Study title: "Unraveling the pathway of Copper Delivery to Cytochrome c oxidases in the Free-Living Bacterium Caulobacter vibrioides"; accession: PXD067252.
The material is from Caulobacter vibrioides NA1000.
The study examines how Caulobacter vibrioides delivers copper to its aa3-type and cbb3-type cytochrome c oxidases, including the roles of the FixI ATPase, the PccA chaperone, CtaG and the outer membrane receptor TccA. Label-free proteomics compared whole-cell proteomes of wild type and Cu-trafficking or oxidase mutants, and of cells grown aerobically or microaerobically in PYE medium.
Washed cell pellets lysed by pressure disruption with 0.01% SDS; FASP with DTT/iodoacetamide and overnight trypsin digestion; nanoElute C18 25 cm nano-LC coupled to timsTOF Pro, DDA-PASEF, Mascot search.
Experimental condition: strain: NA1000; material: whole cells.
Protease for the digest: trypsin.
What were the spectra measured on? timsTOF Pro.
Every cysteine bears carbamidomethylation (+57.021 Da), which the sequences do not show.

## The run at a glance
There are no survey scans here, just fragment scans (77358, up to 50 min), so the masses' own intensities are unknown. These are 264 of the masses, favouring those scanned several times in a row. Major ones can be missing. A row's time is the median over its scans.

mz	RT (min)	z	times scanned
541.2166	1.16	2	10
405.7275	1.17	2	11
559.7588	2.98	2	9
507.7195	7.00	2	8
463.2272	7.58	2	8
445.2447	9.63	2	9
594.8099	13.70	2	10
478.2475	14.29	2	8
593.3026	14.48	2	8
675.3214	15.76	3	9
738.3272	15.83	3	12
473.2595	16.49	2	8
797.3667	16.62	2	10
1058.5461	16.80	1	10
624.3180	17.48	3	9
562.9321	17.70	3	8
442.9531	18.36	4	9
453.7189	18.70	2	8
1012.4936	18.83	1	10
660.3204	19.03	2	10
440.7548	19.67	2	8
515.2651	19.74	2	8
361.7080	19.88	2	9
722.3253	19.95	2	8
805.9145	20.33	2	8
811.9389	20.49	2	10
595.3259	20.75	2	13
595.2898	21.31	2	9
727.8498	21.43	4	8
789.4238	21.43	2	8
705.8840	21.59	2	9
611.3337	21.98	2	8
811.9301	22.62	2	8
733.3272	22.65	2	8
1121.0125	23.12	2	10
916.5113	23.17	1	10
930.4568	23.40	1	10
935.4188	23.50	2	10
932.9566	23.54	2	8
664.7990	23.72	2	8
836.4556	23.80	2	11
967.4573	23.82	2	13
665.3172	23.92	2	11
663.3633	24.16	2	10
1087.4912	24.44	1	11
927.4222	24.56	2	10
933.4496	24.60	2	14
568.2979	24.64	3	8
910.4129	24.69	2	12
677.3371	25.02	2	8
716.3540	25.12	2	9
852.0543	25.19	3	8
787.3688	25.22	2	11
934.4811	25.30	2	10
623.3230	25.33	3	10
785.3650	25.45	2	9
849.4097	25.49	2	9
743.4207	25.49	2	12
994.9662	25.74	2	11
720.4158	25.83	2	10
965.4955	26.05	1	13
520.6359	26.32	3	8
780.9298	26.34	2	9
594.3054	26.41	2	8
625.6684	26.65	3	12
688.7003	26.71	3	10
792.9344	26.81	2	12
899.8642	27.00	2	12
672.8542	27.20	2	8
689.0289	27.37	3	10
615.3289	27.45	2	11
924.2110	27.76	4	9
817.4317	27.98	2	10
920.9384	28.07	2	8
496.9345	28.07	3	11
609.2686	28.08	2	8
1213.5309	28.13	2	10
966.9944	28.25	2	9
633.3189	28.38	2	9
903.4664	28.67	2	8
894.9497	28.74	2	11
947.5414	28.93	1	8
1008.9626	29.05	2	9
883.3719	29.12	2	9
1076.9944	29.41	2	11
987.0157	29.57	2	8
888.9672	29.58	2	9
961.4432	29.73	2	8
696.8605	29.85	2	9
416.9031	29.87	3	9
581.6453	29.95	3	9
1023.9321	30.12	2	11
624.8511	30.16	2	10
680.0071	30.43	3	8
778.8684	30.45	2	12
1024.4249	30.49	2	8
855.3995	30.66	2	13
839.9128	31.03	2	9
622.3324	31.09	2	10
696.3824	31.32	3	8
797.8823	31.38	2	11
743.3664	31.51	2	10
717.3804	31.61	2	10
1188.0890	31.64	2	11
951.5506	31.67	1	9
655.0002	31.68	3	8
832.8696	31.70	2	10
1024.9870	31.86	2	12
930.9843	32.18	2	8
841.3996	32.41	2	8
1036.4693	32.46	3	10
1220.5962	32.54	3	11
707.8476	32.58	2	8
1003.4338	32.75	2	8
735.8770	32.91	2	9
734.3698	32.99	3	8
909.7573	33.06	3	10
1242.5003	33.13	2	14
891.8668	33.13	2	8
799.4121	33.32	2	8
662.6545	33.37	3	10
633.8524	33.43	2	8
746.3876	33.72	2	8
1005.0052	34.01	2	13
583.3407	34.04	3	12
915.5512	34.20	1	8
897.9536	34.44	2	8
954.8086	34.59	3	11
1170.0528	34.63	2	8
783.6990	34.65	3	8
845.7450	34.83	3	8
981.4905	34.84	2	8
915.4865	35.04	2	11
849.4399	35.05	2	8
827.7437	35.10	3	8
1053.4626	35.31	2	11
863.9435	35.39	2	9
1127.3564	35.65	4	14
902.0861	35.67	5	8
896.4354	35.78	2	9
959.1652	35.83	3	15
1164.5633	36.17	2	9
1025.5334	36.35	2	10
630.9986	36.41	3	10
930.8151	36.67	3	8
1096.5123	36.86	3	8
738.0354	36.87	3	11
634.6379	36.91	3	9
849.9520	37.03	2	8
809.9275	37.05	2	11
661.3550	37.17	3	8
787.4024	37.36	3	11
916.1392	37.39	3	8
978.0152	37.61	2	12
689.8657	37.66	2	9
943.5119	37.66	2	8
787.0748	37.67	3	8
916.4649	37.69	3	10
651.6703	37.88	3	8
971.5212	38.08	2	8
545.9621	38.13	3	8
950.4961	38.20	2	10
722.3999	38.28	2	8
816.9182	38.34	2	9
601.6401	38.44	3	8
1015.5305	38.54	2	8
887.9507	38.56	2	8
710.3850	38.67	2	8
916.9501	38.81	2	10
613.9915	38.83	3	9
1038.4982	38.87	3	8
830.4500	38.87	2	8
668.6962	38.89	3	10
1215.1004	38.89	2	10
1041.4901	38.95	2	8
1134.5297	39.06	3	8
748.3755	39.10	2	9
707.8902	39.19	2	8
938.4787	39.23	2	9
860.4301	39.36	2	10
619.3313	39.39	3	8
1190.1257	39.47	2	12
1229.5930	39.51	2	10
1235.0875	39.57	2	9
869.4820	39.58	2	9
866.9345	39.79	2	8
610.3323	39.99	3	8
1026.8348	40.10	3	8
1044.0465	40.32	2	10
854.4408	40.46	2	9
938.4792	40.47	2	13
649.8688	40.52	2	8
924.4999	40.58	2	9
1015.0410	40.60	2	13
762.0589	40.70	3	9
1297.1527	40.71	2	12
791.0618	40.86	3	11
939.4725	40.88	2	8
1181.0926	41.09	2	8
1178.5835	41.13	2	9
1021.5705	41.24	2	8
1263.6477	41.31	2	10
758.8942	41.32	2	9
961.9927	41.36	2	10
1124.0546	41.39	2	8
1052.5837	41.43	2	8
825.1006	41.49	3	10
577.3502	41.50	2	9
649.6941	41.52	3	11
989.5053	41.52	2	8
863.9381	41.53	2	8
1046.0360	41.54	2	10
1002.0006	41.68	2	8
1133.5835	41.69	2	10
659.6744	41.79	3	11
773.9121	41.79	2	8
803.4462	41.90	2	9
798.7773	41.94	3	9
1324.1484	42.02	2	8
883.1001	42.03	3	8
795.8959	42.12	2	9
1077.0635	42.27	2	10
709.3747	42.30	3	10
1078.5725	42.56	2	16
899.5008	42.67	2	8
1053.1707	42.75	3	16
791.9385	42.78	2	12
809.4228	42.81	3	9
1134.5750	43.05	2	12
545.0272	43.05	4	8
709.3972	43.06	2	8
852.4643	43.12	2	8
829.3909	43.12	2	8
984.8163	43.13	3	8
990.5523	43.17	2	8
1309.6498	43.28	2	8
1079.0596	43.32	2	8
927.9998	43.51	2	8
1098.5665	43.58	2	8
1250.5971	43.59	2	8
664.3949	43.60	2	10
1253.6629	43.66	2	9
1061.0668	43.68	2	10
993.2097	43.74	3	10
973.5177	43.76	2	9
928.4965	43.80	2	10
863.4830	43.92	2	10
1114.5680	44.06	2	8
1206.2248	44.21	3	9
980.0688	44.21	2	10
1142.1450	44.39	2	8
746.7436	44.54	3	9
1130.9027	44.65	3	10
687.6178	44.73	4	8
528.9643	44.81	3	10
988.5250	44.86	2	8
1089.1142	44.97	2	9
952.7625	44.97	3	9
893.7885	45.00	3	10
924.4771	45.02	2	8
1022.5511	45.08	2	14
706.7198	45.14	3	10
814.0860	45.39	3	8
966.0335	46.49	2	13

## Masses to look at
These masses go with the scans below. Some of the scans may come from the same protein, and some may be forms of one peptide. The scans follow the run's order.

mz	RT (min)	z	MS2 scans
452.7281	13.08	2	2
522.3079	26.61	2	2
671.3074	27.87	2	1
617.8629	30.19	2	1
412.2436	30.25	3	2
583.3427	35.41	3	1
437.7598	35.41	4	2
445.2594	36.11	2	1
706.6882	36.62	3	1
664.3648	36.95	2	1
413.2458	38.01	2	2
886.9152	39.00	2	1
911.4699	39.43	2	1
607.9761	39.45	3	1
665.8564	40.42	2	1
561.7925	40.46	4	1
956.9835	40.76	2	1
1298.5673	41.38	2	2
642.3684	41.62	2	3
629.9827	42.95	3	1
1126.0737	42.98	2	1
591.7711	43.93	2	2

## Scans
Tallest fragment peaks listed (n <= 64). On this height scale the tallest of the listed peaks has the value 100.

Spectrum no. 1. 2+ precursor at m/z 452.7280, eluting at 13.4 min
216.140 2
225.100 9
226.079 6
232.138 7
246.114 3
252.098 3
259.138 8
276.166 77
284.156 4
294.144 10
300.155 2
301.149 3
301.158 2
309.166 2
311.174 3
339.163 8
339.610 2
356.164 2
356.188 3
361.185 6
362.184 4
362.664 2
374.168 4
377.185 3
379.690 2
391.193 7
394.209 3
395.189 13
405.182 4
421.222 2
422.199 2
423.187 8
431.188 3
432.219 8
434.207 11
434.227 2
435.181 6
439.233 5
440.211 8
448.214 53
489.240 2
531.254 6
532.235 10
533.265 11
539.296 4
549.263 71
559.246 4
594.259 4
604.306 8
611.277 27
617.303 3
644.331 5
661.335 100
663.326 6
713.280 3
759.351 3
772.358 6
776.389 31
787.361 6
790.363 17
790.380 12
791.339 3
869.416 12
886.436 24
Peaks accounted for:
- b2-H2O, 225.100
- b2-NH3, 226.079
- y2-NH3, 259.138
- y2, 276.166
- b3-NH3, 339.163
- b3, 356.188
- y3-NH3, 374.168
- y7-H2O 2+, 379.690
- y3, 391.193
- y4-NH3, 431.188
- b4-H2O, 439.233
- b4-NH3, 440.211
- y4, 448.214
- y5-H2O, 531.254
- y5-NH3, 532.235
- y5, 549.263
- b6-H2O, 611.277
- y6-H2O, 644.331
- y7, 776.389
Sequence: QNLTGDTR
Certainty: 99%

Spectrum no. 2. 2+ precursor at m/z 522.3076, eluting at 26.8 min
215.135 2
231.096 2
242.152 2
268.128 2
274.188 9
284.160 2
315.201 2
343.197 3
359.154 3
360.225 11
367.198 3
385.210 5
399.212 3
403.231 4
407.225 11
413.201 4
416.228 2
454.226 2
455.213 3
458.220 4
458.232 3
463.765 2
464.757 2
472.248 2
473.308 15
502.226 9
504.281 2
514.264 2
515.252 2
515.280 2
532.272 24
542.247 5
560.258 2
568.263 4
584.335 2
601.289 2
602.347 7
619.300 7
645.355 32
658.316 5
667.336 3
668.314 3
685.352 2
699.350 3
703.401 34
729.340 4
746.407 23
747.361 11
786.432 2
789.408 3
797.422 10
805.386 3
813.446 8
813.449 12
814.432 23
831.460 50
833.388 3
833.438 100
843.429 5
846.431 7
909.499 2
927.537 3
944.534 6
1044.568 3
Peaks accounted for:
- y3-NH3, 343.197
- internal QTE, 359.154
- y3, 360.225
- y7-H2O 2+, 407.225
- y7 2+, 416.228
- y8-H2O 2+, 463.765
- y4, 473.308
- y5-H2O, 584.335
- y5, 602.347
- y6, 703.401
- y7-H2O, 813.446
- y7-NH3, 814.432
- y7, 831.460
- y8, 944.534
Sequence: VIQTELNVK
Certainty: 99%

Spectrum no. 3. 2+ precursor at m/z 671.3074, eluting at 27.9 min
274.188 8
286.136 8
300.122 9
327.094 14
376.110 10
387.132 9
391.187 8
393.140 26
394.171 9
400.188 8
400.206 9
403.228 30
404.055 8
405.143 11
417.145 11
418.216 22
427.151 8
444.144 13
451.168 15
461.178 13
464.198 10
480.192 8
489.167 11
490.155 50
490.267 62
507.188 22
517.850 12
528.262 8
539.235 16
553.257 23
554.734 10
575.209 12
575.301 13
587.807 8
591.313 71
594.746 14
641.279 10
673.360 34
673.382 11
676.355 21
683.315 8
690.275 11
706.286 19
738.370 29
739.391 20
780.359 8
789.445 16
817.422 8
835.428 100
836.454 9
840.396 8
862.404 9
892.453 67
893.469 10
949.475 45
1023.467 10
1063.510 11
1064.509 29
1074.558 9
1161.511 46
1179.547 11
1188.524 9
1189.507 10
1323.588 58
Peaks accounted for:
- y2, 274.188
- b3-NH3, 376.110
- b3, 393.140
- y3, 403.228
- y7 2+, 418.216
- b5-H2O, 489.167
- b5-NH3, 490.155
- y4, 490.267
- b5, 507.188
- y5, 591.313
- y6, 738.370
- y7-H2O, 817.422
- y7, 835.428
- y8, 892.453
- y9, 949.475
- y10, 1063.510
- y11-NH3, 1161.511
Sequence: YDNGGPFTSEVR
Certainty: 99%

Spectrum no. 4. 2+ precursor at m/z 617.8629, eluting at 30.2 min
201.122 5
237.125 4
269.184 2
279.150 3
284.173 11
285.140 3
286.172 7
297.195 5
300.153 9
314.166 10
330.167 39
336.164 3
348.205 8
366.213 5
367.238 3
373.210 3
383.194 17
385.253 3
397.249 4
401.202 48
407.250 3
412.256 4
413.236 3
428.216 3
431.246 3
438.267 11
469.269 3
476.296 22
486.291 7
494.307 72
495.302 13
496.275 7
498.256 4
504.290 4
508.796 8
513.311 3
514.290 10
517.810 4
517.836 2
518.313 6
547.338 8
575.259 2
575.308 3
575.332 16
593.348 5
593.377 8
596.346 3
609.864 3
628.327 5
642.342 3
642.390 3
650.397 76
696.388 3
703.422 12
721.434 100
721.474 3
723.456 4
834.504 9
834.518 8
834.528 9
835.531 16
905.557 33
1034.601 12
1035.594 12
Peaks accounted for:
- b2, 201.122
- y2, 284.173
- internal VEA, 300.153
- b3, 330.167
- internal PLH, 348.205
- a4, 373.210
- b4-H2O, 383.194
- y3, 397.249
- b4, 401.202
- internal VEAI, 413.236
- y4-H2O, 476.296
- a5, 486.291
- y4, 494.307
- b5-H2O, 496.275
- y10-H2O 2+, 508.796
- b5, 514.290
- y10 2+, 517.810
- y5, 593.377
- b7, 642.342
- y6, 650.397
- y7, 721.434
- y8, 834.518
- y9, 905.557
- y10, 1034.601
Sequence: TVEAIAGVPLHK
Certainty: 99%

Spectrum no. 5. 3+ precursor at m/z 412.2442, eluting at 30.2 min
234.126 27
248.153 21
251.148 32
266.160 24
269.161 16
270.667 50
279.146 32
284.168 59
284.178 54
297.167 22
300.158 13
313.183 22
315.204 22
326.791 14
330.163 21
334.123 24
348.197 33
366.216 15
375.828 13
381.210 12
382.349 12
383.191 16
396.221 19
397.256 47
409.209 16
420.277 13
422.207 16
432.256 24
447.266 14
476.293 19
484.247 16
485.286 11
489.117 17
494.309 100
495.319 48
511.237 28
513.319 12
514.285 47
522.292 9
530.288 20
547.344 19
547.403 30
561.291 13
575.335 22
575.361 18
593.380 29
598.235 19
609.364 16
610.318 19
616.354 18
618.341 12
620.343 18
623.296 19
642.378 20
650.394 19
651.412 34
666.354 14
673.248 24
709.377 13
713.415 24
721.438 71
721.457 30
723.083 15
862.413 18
The same neutral mass as scan 4, at another charge and at about the same time. Recurring here: scan 4's b3, b5, y2, y3, y4, y5, y6 and y7.
Peaks accounted for:
- y2-H2O, 266.160
- y2, 284.168
- b3, 330.163
- b4-H2O, 383.191
- y3, 397.256
- y4, 494.309
- b5, 514.285
- y5, 593.380
- y6, 650.394
- y7, 721.438
Sequence: TVEAIAGVPLHK
Certainty: 99%

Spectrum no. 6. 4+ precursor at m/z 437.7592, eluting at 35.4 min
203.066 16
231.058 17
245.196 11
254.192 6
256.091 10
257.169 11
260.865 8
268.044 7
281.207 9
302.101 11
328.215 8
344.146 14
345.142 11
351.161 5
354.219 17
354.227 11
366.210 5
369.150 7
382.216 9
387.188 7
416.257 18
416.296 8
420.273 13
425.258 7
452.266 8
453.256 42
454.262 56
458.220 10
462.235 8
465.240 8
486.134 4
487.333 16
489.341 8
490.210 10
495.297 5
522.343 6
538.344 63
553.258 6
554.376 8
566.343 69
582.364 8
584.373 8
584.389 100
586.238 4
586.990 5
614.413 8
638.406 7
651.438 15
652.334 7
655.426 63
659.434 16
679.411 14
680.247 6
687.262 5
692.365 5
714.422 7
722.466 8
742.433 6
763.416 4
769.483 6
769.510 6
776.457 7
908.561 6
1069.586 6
Peaks accounted for:
- a3, 257.169
- y6 2+, 328.215
- internal LDD, 344.146
- b4, 382.216
- y3, 416.296
- y8 2+, 420.273
- a5, 425.258
- b5, 453.256
- y4, 487.333
- a6, 538.344
- b6, 566.343
- y5, 584.389
- y6-NH3, 638.406
- y6, 655.426
- y10, 1069.586
Sequence: AGRPALLDDAIAPALKR
Certainty: 99%

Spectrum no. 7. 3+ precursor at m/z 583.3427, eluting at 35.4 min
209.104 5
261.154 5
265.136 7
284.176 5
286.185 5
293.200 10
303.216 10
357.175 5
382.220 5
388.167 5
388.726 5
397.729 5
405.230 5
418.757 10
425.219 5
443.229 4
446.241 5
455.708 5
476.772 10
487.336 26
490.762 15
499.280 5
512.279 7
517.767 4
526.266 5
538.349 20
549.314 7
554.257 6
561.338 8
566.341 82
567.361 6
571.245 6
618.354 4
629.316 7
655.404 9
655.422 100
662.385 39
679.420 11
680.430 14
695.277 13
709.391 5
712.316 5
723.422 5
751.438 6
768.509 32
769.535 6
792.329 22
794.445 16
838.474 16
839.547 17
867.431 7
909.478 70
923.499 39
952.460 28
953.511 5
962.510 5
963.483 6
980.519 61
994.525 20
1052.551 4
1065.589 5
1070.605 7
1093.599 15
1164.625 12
The same neutral mass as scan 6, in a different charge state and at about the same time. Recurring here: that scan's b4, b6, y4 and y6.
Peaks accounted for:
- y2-NH3, 286.185
- y2, 303.216
- b4, 382.220
- b8-H2O 2+, 388.726
- b8 2+, 397.729
- b9-H2O 2+, 446.241
- y4, 487.336
- b10 2+, 490.762
- a6, 538.349
- b6-NH3, 549.314
- b6, 566.341
- y5-NH3, 567.361
- y6, 655.422
- b7, 679.420
- y7, 768.509
- b8, 794.445
- y8, 839.547
- b9, 909.478
- b10-H2O, 962.510
- b10-NH3, 963.483
- b10, 980.519
- b11, 1093.599
- b12, 1164.625
Sequence: AGRPALLDDAIAPALKR
Certainty: 99%
Further peaks fit a co-eluting peptide: GLAGGFTSSIVR (2+), giving y5 561.338, y6 662.385, y9 923.499, y10 994.525

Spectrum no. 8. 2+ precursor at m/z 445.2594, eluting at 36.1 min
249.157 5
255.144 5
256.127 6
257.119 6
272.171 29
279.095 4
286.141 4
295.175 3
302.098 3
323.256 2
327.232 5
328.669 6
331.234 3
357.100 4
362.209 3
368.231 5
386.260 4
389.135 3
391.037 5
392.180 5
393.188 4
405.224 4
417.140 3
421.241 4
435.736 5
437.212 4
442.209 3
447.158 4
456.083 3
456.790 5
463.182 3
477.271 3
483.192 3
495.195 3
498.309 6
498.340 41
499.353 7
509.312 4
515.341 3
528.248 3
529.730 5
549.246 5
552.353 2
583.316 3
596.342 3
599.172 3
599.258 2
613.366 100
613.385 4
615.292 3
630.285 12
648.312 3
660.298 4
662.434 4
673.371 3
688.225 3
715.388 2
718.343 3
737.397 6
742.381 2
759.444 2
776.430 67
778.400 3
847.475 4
Peaks accounted for:
- a2, 249.157
- y2-NH3, 255.144
- y2, 272.171
- internal YD, 279.095
- y3-NH3, 368.231
- b3, 392.180
- y4, 498.340
- y5-NH3, 596.342
- y5, 613.366
- y6, 776.430
Sequence: IYDLLPR
Certainty: 99%

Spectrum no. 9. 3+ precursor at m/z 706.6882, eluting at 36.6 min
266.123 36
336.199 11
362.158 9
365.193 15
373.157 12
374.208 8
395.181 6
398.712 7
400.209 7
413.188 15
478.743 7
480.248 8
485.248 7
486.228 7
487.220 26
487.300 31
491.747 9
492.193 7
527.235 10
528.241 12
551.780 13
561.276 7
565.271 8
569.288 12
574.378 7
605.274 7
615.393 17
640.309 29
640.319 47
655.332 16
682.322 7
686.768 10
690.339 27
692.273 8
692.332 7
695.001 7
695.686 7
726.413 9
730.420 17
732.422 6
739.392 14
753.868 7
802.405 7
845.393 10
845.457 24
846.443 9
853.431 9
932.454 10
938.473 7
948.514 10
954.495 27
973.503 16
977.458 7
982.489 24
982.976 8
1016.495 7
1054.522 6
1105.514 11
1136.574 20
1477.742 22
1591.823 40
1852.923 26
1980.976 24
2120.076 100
Peaks accounted for:
- b2, 266.123
- y3, 374.208
- b3-H2O, 395.181
- b7 2+, 398.712
- b3, 413.188
- y8-NH3 2+, 478.743
- y4, 487.300
- b8 2+, 491.747
- b4, 527.235
- y14 3+, 569.288
- y5, 615.393
- b5, 640.319
- y11 2+, 690.339
- y6, 730.420
- b6, 739.392
- y7, 845.457
- y14 2+, 853.431
- a8, 954.495
- y8, 973.503
- b8, 982.489
- y9, 1136.574
- y13, 1591.823
- y15, 1852.923
- y16, 1980.976
Sequence: HQFNLVGWYQDDKLQAR
Certainty: 99%

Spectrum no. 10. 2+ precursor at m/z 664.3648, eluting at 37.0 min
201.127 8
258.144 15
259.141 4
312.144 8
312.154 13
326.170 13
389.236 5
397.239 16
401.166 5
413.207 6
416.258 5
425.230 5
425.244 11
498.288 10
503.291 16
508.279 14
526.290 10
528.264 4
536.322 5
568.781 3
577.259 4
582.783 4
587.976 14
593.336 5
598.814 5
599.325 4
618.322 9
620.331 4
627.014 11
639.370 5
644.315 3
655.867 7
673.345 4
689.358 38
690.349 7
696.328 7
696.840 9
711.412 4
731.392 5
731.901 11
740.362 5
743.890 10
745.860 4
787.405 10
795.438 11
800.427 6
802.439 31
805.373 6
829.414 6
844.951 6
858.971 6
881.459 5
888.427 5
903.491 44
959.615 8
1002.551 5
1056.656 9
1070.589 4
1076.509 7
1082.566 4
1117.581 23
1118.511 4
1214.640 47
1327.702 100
Peaks accounted for:
- internal PDV, 312.154
- b3, 326.170
- y3, 416.258
- b4, 425.244
- a5, 498.288
- y4, 503.291
- b5-H2O, 508.279
- b5, 526.290
- y11-H2O 2+, 598.814
- y5, 618.322
- b6, 639.370
- y6, 689.358
- y7, 802.439
- y8, 903.491
- y9, 1002.551
- y10, 1117.581
- y11, 1214.640
Sequence: LPDVTIADSLQR
Certainty: 99%

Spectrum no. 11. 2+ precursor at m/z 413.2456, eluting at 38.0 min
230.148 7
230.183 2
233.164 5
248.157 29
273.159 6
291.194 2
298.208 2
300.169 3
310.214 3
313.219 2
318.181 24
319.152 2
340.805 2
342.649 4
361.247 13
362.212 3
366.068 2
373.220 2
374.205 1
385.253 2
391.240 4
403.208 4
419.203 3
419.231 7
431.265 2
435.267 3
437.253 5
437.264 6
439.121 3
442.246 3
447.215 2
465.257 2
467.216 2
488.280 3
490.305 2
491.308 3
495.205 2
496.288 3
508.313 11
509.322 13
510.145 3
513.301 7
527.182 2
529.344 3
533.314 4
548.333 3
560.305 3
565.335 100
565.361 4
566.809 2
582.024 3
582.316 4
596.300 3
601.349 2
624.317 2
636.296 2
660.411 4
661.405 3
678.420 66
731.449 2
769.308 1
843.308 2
Peaks accounted for:
- y2-H2O, 230.148
- a2, 233.164
- y2, 248.157
- b3-H2O, 300.169
- b3, 318.181
- y3, 361.247
- internal GFIT, 419.231
- internal LGFI, 431.265
- a4, 437.253
- b4, 465.257
- y4-H2O, 490.305
- y4, 508.313
- y5, 565.335
- y6-H2O, 660.411
- y6-NH3, 661.405
- y6, 678.420
Sequence: FLGFITK
Certainty: 99%

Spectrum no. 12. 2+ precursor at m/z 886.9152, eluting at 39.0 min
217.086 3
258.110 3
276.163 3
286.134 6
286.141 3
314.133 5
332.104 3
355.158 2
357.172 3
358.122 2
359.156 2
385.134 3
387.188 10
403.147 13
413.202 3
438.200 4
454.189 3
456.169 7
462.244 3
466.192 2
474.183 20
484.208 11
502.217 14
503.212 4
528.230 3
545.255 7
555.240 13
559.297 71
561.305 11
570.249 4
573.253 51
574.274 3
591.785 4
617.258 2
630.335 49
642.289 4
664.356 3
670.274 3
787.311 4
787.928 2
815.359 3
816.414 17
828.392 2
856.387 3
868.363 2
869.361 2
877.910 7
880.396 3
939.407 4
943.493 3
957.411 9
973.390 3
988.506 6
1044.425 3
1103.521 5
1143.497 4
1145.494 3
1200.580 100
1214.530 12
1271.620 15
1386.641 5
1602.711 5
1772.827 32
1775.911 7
Peaks accounted for:
- y2, 276.163
- b3, 286.141
- internal PDT, 314.133
- b4, 387.188
- internal DTDA, 403.147
- y3, 462.244
- b5-H2O, 484.208
- b5, 502.217
- a6, 545.255
- b6-H2O, 555.240
- y4, 559.297
- b6, 573.253
- y10-H2O 2+, 591.785
- y5, 630.335
- internal PDTAWA, 642.289
- y6, 816.414
- b9-H2O, 868.363
- b9-H2O isotope, 869.361
- parent-H2O 2+, 877.910
- b10-H2O, 939.407
- b10, 957.411
- y8, 988.506
- y9, 1103.521
- b11, 1143.497
- y10, 1200.580
- b12, 1214.530
- y11, 1271.620
- y12, 1386.641
- y14, 1602.711
- parent, 1772.827
Sequence: AVDTDAPDTAWAPWTR
Certainty: 99%

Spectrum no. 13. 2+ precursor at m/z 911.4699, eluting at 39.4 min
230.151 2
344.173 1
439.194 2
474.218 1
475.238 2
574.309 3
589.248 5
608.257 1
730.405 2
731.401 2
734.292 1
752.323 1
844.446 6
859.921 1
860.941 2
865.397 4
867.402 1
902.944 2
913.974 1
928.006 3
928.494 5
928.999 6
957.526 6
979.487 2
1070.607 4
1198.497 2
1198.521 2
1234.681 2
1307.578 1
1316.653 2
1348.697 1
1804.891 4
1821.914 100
Peaks accounted for:
- b2, 230.151
- y2-NH3, 344.173
- b4, 474.218
- y3, 475.238
- y4, 574.309
- b5, 589.248
- y6, 730.405
- b6-H2O, 734.292
- b6, 752.323
- y7, 844.446
- y14 2+, 860.941
- b7, 865.397
- parent-NH3 2+, 902.944
- y8, 957.526
- y9, 1070.607
- y11, 1348.697
- parent, 1821.914
Sequence: TKEDDYLLNGVVNWR
Certainty: 90%

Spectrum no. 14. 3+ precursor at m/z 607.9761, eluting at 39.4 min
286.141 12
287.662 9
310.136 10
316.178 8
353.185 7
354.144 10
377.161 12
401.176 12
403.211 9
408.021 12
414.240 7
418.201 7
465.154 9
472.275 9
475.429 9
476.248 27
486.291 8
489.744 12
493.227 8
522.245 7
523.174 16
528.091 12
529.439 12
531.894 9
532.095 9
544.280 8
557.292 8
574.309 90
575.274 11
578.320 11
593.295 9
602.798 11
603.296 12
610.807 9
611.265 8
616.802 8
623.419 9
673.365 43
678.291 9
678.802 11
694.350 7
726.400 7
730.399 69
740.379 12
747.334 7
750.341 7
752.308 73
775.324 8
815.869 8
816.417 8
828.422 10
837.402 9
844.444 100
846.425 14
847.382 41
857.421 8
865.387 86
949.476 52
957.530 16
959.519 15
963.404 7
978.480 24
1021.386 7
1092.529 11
The same neutral mass as scan 13, in a different charge state and at about the same time. Shared peaks include that scan's b6, b7, y4, y6, y7 and y8.
Peaks accounted for:
- y4 2+, 287.662
- b8 2+, 489.744
- y4-NH3, 557.292
- y4, 574.309
- b10 2+, 575.274
- y6, 730.399
- b6, 752.308
- a7, 837.402
- y7, 844.444
- b7-H2O, 847.382
- b7, 865.387
- y8, 957.530
- b8, 978.480
- b9, 1092.529
Sequence: TKEDDYLLNGVVNWR
Certainty: 90%

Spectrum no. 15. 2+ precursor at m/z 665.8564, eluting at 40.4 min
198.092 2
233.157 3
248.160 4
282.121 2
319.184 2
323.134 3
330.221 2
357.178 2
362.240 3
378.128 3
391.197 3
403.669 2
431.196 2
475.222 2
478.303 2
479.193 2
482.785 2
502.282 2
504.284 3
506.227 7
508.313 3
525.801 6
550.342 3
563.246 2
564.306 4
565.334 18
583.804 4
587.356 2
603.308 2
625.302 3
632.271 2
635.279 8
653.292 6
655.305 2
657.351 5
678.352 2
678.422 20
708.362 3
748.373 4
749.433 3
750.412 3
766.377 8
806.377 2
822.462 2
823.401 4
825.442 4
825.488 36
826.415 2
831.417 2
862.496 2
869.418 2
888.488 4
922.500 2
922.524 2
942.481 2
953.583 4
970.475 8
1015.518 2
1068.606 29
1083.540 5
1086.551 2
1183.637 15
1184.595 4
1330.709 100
Compared with scan 11, the neutral mass is about 505.22 Da heavier. The peaks in common include that scan's y2, y4, y5 and y6. Shifted by that mass: that scan's b3 to 823.401 (b7 here), b4 to 970.475 (b8 here).
Peaks accounted for:
- y2, 248.160
- b3, 378.128
- internal DKF, 391.197
- internal DKFL, 504.284
- b4, 506.227
- y4, 508.313
- y9-H2O 2+, 525.801
- y5, 565.334
- b10-H2O 2+, 583.804
- a5, 625.302
- b5-H2O, 635.279
- b5, 653.292
- parent-NH3 2+, 657.351
- y6, 678.422
- b6-H2O, 748.373
- b6, 766.377
- b7-NH3, 806.377
- b7, 823.401
- y7, 825.488
- y8, 953.583
- b8, 970.475
- y9, 1068.606
- b9, 1083.540
- y10, 1183.637
- b10, 1184.595
- parent, 1330.709
Sequence: FDDKFLGFITK
Certainty: 99%

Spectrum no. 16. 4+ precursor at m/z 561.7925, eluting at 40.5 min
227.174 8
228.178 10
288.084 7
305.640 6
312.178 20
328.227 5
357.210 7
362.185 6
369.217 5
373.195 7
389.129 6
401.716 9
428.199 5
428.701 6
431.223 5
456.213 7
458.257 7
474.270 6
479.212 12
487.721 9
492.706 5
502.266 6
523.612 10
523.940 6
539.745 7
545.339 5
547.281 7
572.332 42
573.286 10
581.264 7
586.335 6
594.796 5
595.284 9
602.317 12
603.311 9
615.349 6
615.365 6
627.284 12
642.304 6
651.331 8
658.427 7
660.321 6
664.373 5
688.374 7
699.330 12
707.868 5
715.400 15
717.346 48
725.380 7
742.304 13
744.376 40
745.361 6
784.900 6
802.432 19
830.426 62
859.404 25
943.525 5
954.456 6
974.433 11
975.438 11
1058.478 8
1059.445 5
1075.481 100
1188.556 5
Peaks accounted for:
- internal LI, 227.174
- internal DDG, 288.084
- y2, 312.178
- b3, 357.210
- internal TDDG, 389.129
- y8-NH3 2+, 479.212
- y8 2+, 487.721
- y4, 572.332
- b5, 573.286
- y10 2+, 594.796
- b6-H2O, 642.304
- y11 2+, 651.331
- b6, 660.321
- b7-H2O, 699.330
- y12 2+, 707.868
- b7, 717.346
- y6, 744.376
- a8, 802.432
- b8, 830.426
- y7, 859.404
- b9, 943.525
- y8, 974.433
- y8 isotope, 975.438
- y9, 1075.481
- y10, 1188.556
Sequence: LDKDTSGLILITDDGDFLHR
Certainty: 99%

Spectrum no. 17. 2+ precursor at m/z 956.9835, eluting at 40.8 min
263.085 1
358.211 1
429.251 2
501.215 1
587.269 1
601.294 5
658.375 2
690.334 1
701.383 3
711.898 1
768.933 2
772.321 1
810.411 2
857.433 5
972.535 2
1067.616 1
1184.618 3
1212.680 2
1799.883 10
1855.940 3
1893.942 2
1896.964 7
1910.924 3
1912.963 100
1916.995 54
Peaks accounted for:
- y2, 263.085
- b3, 358.211
- b4, 429.251
- b6, 601.294
- b14 2+, 711.898
- b9-H2O, 810.411
- y7, 857.433
- y10, 1184.618
- y17, 1799.883
- parent, 1912.963
Sequence: IPFAGDGAVEVRPIIDED
Certainty: 90%

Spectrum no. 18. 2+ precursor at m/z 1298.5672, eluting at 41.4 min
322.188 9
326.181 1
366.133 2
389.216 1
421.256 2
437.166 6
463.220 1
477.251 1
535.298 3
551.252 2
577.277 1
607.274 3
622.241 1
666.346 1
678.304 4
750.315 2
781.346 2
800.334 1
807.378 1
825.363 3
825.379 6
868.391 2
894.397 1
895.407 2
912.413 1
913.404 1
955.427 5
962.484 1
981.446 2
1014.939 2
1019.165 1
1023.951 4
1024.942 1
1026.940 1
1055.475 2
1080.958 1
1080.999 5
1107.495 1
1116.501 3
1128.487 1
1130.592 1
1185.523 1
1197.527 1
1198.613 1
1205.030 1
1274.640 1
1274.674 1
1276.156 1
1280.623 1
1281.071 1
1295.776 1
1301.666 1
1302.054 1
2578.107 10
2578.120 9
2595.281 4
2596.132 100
Peaks accounted for:
- y2, 322.188
- b3, 366.133
- internal IGAF, 389.216
- y3, 421.256
- b4, 437.166
- y4, 535.298
- b6, 607.274
- y5, 666.346
- b7, 678.304
- b8-H2O, 807.378
- b8, 825.379
- y7, 868.391
- b9-H2O, 894.397
- b9, 912.413
- y8, 955.427
- b10-H2O, 981.446
- y19-H2O 2+, 1014.939
- y19 2+, 1023.951
- y21-NH3 2+, 1107.495
- b11, 1128.487
- b12, 1185.523
- y22 2+, 1197.527
- parent, 2596.132
Sequence: DSYAIGAFSSEGNNEVSSDMNVFR
Certainty: 98%

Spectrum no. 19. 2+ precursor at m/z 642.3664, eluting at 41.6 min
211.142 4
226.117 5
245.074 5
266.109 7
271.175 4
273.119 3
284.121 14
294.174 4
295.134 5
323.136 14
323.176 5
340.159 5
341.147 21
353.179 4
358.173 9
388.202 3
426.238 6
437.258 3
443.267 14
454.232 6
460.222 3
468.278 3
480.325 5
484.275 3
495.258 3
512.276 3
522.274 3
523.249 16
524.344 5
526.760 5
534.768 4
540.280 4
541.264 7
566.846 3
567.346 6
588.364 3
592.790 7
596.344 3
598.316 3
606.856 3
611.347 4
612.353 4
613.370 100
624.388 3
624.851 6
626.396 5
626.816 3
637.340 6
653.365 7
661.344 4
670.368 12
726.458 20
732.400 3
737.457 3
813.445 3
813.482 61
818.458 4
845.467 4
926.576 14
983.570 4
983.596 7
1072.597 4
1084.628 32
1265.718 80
Peaks accounted for:
- y2-NH3, 273.119
- b3-NH3, 284.121
- b4-H2O, 340.159
- b4-NH3, 341.147
- b4, 358.173
- b5-NH3, 454.232
- b6-H2O, 540.280
- b6-NH3, 541.264
- b11-H2O 2+, 566.846
- b11-NH3 2+, 567.346
- y5-NH3, 596.344
- y5, 613.370
- b7-H2O, 653.365
- y6, 726.458
- y7, 813.482
- y8, 926.576
- y9, 983.596
- y10, 1084.628
Sequence: QATGLSLPLLRD
Certainty: 99%

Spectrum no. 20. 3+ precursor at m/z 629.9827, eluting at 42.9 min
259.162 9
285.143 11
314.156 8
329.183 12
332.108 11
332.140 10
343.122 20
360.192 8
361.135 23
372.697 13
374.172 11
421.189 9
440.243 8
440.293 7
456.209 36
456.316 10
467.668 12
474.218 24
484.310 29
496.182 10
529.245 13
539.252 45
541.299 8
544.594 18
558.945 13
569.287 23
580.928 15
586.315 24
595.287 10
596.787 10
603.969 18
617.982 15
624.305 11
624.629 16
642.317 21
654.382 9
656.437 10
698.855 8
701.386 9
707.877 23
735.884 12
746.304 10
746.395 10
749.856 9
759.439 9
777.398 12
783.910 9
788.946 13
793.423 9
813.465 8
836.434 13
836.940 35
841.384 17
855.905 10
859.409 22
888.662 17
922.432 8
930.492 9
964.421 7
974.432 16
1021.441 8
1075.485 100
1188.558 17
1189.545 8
Relative to scan 16, the neutral mass is about 356.21 Da lighter. Recurring here: scan 16's y7, y8, y9, y10 and y12 2+. Shifted by that mass: that scan's b7 to 361.135 (b4 here), b8 to 474.218 (b5 here).
Peaks accounted for:
- internal TDD, 332.108
- b4-H2O, 343.122
- b4, 361.135
- y6 2+, 372.697
- b5-H2O, 456.209
- b5, 474.218
- y9-H2O 2+, 529.245
- b6-H2O, 569.287
- parent-NH3 3+, 624.305
- y11-H2O 2+, 642.317
- y12-H2O 2+, 698.855
- y12 2+, 707.877
- y14-H2O 2+, 783.910
- b8, 813.465
- y15 2+, 836.434
- y7-H2O, 841.384
- y7, 859.409
- y8, 974.432
- y9, 1075.485
- y10, 1188.558
Sequence: DTSGLILITDDGDFLHR
Certainty: 90%

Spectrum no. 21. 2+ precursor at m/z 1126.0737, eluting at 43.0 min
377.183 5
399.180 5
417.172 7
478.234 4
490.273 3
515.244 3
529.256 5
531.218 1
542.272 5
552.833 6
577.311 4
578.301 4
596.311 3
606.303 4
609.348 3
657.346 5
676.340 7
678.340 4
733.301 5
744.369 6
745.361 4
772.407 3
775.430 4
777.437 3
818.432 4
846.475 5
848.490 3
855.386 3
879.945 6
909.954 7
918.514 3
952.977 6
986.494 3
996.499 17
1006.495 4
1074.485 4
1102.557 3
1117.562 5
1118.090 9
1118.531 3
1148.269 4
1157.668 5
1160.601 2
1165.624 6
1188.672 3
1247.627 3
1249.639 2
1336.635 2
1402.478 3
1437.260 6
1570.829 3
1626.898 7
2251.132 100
Peaks accounted for: none made
Sequence: unknown

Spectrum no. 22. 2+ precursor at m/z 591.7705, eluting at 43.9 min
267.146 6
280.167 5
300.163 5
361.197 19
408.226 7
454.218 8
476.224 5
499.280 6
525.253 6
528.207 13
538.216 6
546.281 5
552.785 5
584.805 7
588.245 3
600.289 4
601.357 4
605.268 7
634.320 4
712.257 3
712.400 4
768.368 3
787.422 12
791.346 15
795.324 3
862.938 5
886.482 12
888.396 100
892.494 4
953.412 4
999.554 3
Peaks accounted for:
- a2, 267.146
- y2, 361.197
- y3, 476.224
- internal PWED, 528.207
- y4-NH3, 588.245
- y4, 605.268
- y5, 791.346
- y6, 888.396
Sequence: FFPWEDWR
Certainty: 99%

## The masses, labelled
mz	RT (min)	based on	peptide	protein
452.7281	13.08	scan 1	QNLTGDTR	TonB-dependent receptor (A0A0H3C6A4)
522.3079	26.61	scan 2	VIQTELNVK	TonB-dependent receptor (A0A0H3C6A4)
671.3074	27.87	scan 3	YDNGGPFTSEVR	TonB-dependent receptor (A0A0H3C6A4)
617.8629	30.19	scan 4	TVEAIAGVPLHK	NrtR DNA-binding winged helix domain-containing protein (A0A0H3C851)
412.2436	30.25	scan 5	TVEAIAGVPLHK	NrtR DNA-binding winged helix domain-containing protein (A0A0H3C851)
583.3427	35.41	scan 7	AGRPALLDDAIAPALKR	NrtR DNA-binding winged helix domain-containing protein (A0A0H3C851)
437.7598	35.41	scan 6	AGRPALLDDAIAPALKR	NrtR DNA-binding winged helix domain-containing protein (A0A0H3C851)
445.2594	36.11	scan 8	IYDLLPR	Pseudouridine synthase (A0A0H3C9F0)
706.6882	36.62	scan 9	HQFNLVGWYQDDKLQAR	TonB-dependent receptor (A0A0H3C6A4)
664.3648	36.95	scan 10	LPDVTIADSLQR	TonB-dependent receptor (A0A0H3C6A4)
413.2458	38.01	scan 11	FLGFITK	TonB-dependent receptor (A0A0H3C6A4)
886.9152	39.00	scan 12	AVDTDAPDTAWAPWTR	NrtR DNA-binding winged helix domain-containing protein (A0A0H3C851)
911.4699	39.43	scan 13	TKEDDYLLNGVVNWR	TonB-dependent receptor (A0A0H3C6A4)
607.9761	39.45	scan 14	TKEDDYLLNGVVNWR	TonB-dependent receptor (A0A0H3C6A4)
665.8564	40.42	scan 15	FDDKFLGFITK	TonB-dependent receptor (A0A0H3C6A4)
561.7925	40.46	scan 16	LDKDTSGLILITDDGDFLHR	Pseudouridine synthase (A0A0H3C9F0)
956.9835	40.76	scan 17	IPFAGDGAVEVRPIIDED	YCII-related domain protein (A0A0H3C3I1)
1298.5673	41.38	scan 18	DSYAIGAFSSEGNNEVSSDMNVFR	TonB-dependent receptor (A0A0H3C6A4)
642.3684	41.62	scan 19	QATGLSLPLLRD	NrtR DNA-binding winged helix domain-containing protein (A0A0H3C851)
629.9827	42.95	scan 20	DTSGLILITDDGDFLHR	Pseudouridine synthase (A0A0H3C9F0)
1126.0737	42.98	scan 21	not assigned	-
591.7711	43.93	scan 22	FFPWEDWR	NrtR DNA-binding winged helix domain-containing protein (A0A0H3C851)

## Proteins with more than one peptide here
- Scans 1, 2, 3, 9, 10, 11, 13, 14, 15 and 18: 9 peptides of TonB-dependent receptor (CCNA_01021, A0A0H3C6A4). These scans cover residues 79-90, 194-208, 370-381, 500-523, 530-540, 708-724 and 932-948 of its 1037 residues.
- Scans 4, 5, 6, 7, 12, 19 and 22: 5 peptides of NrtR DNA-binding winged helix domain-containing protein (CCNA_01517, A0A0H3C851). These scans cover residues 127-167, 278-289 and 331-342 of its 342 residues.
- Scans 8, 16 and 20: 3 peptides of Pseudouridine synthase (CCNA_01915, A0A0H3C9F0). These scans cover residues 91-97 and 112-131 of its 246 residues.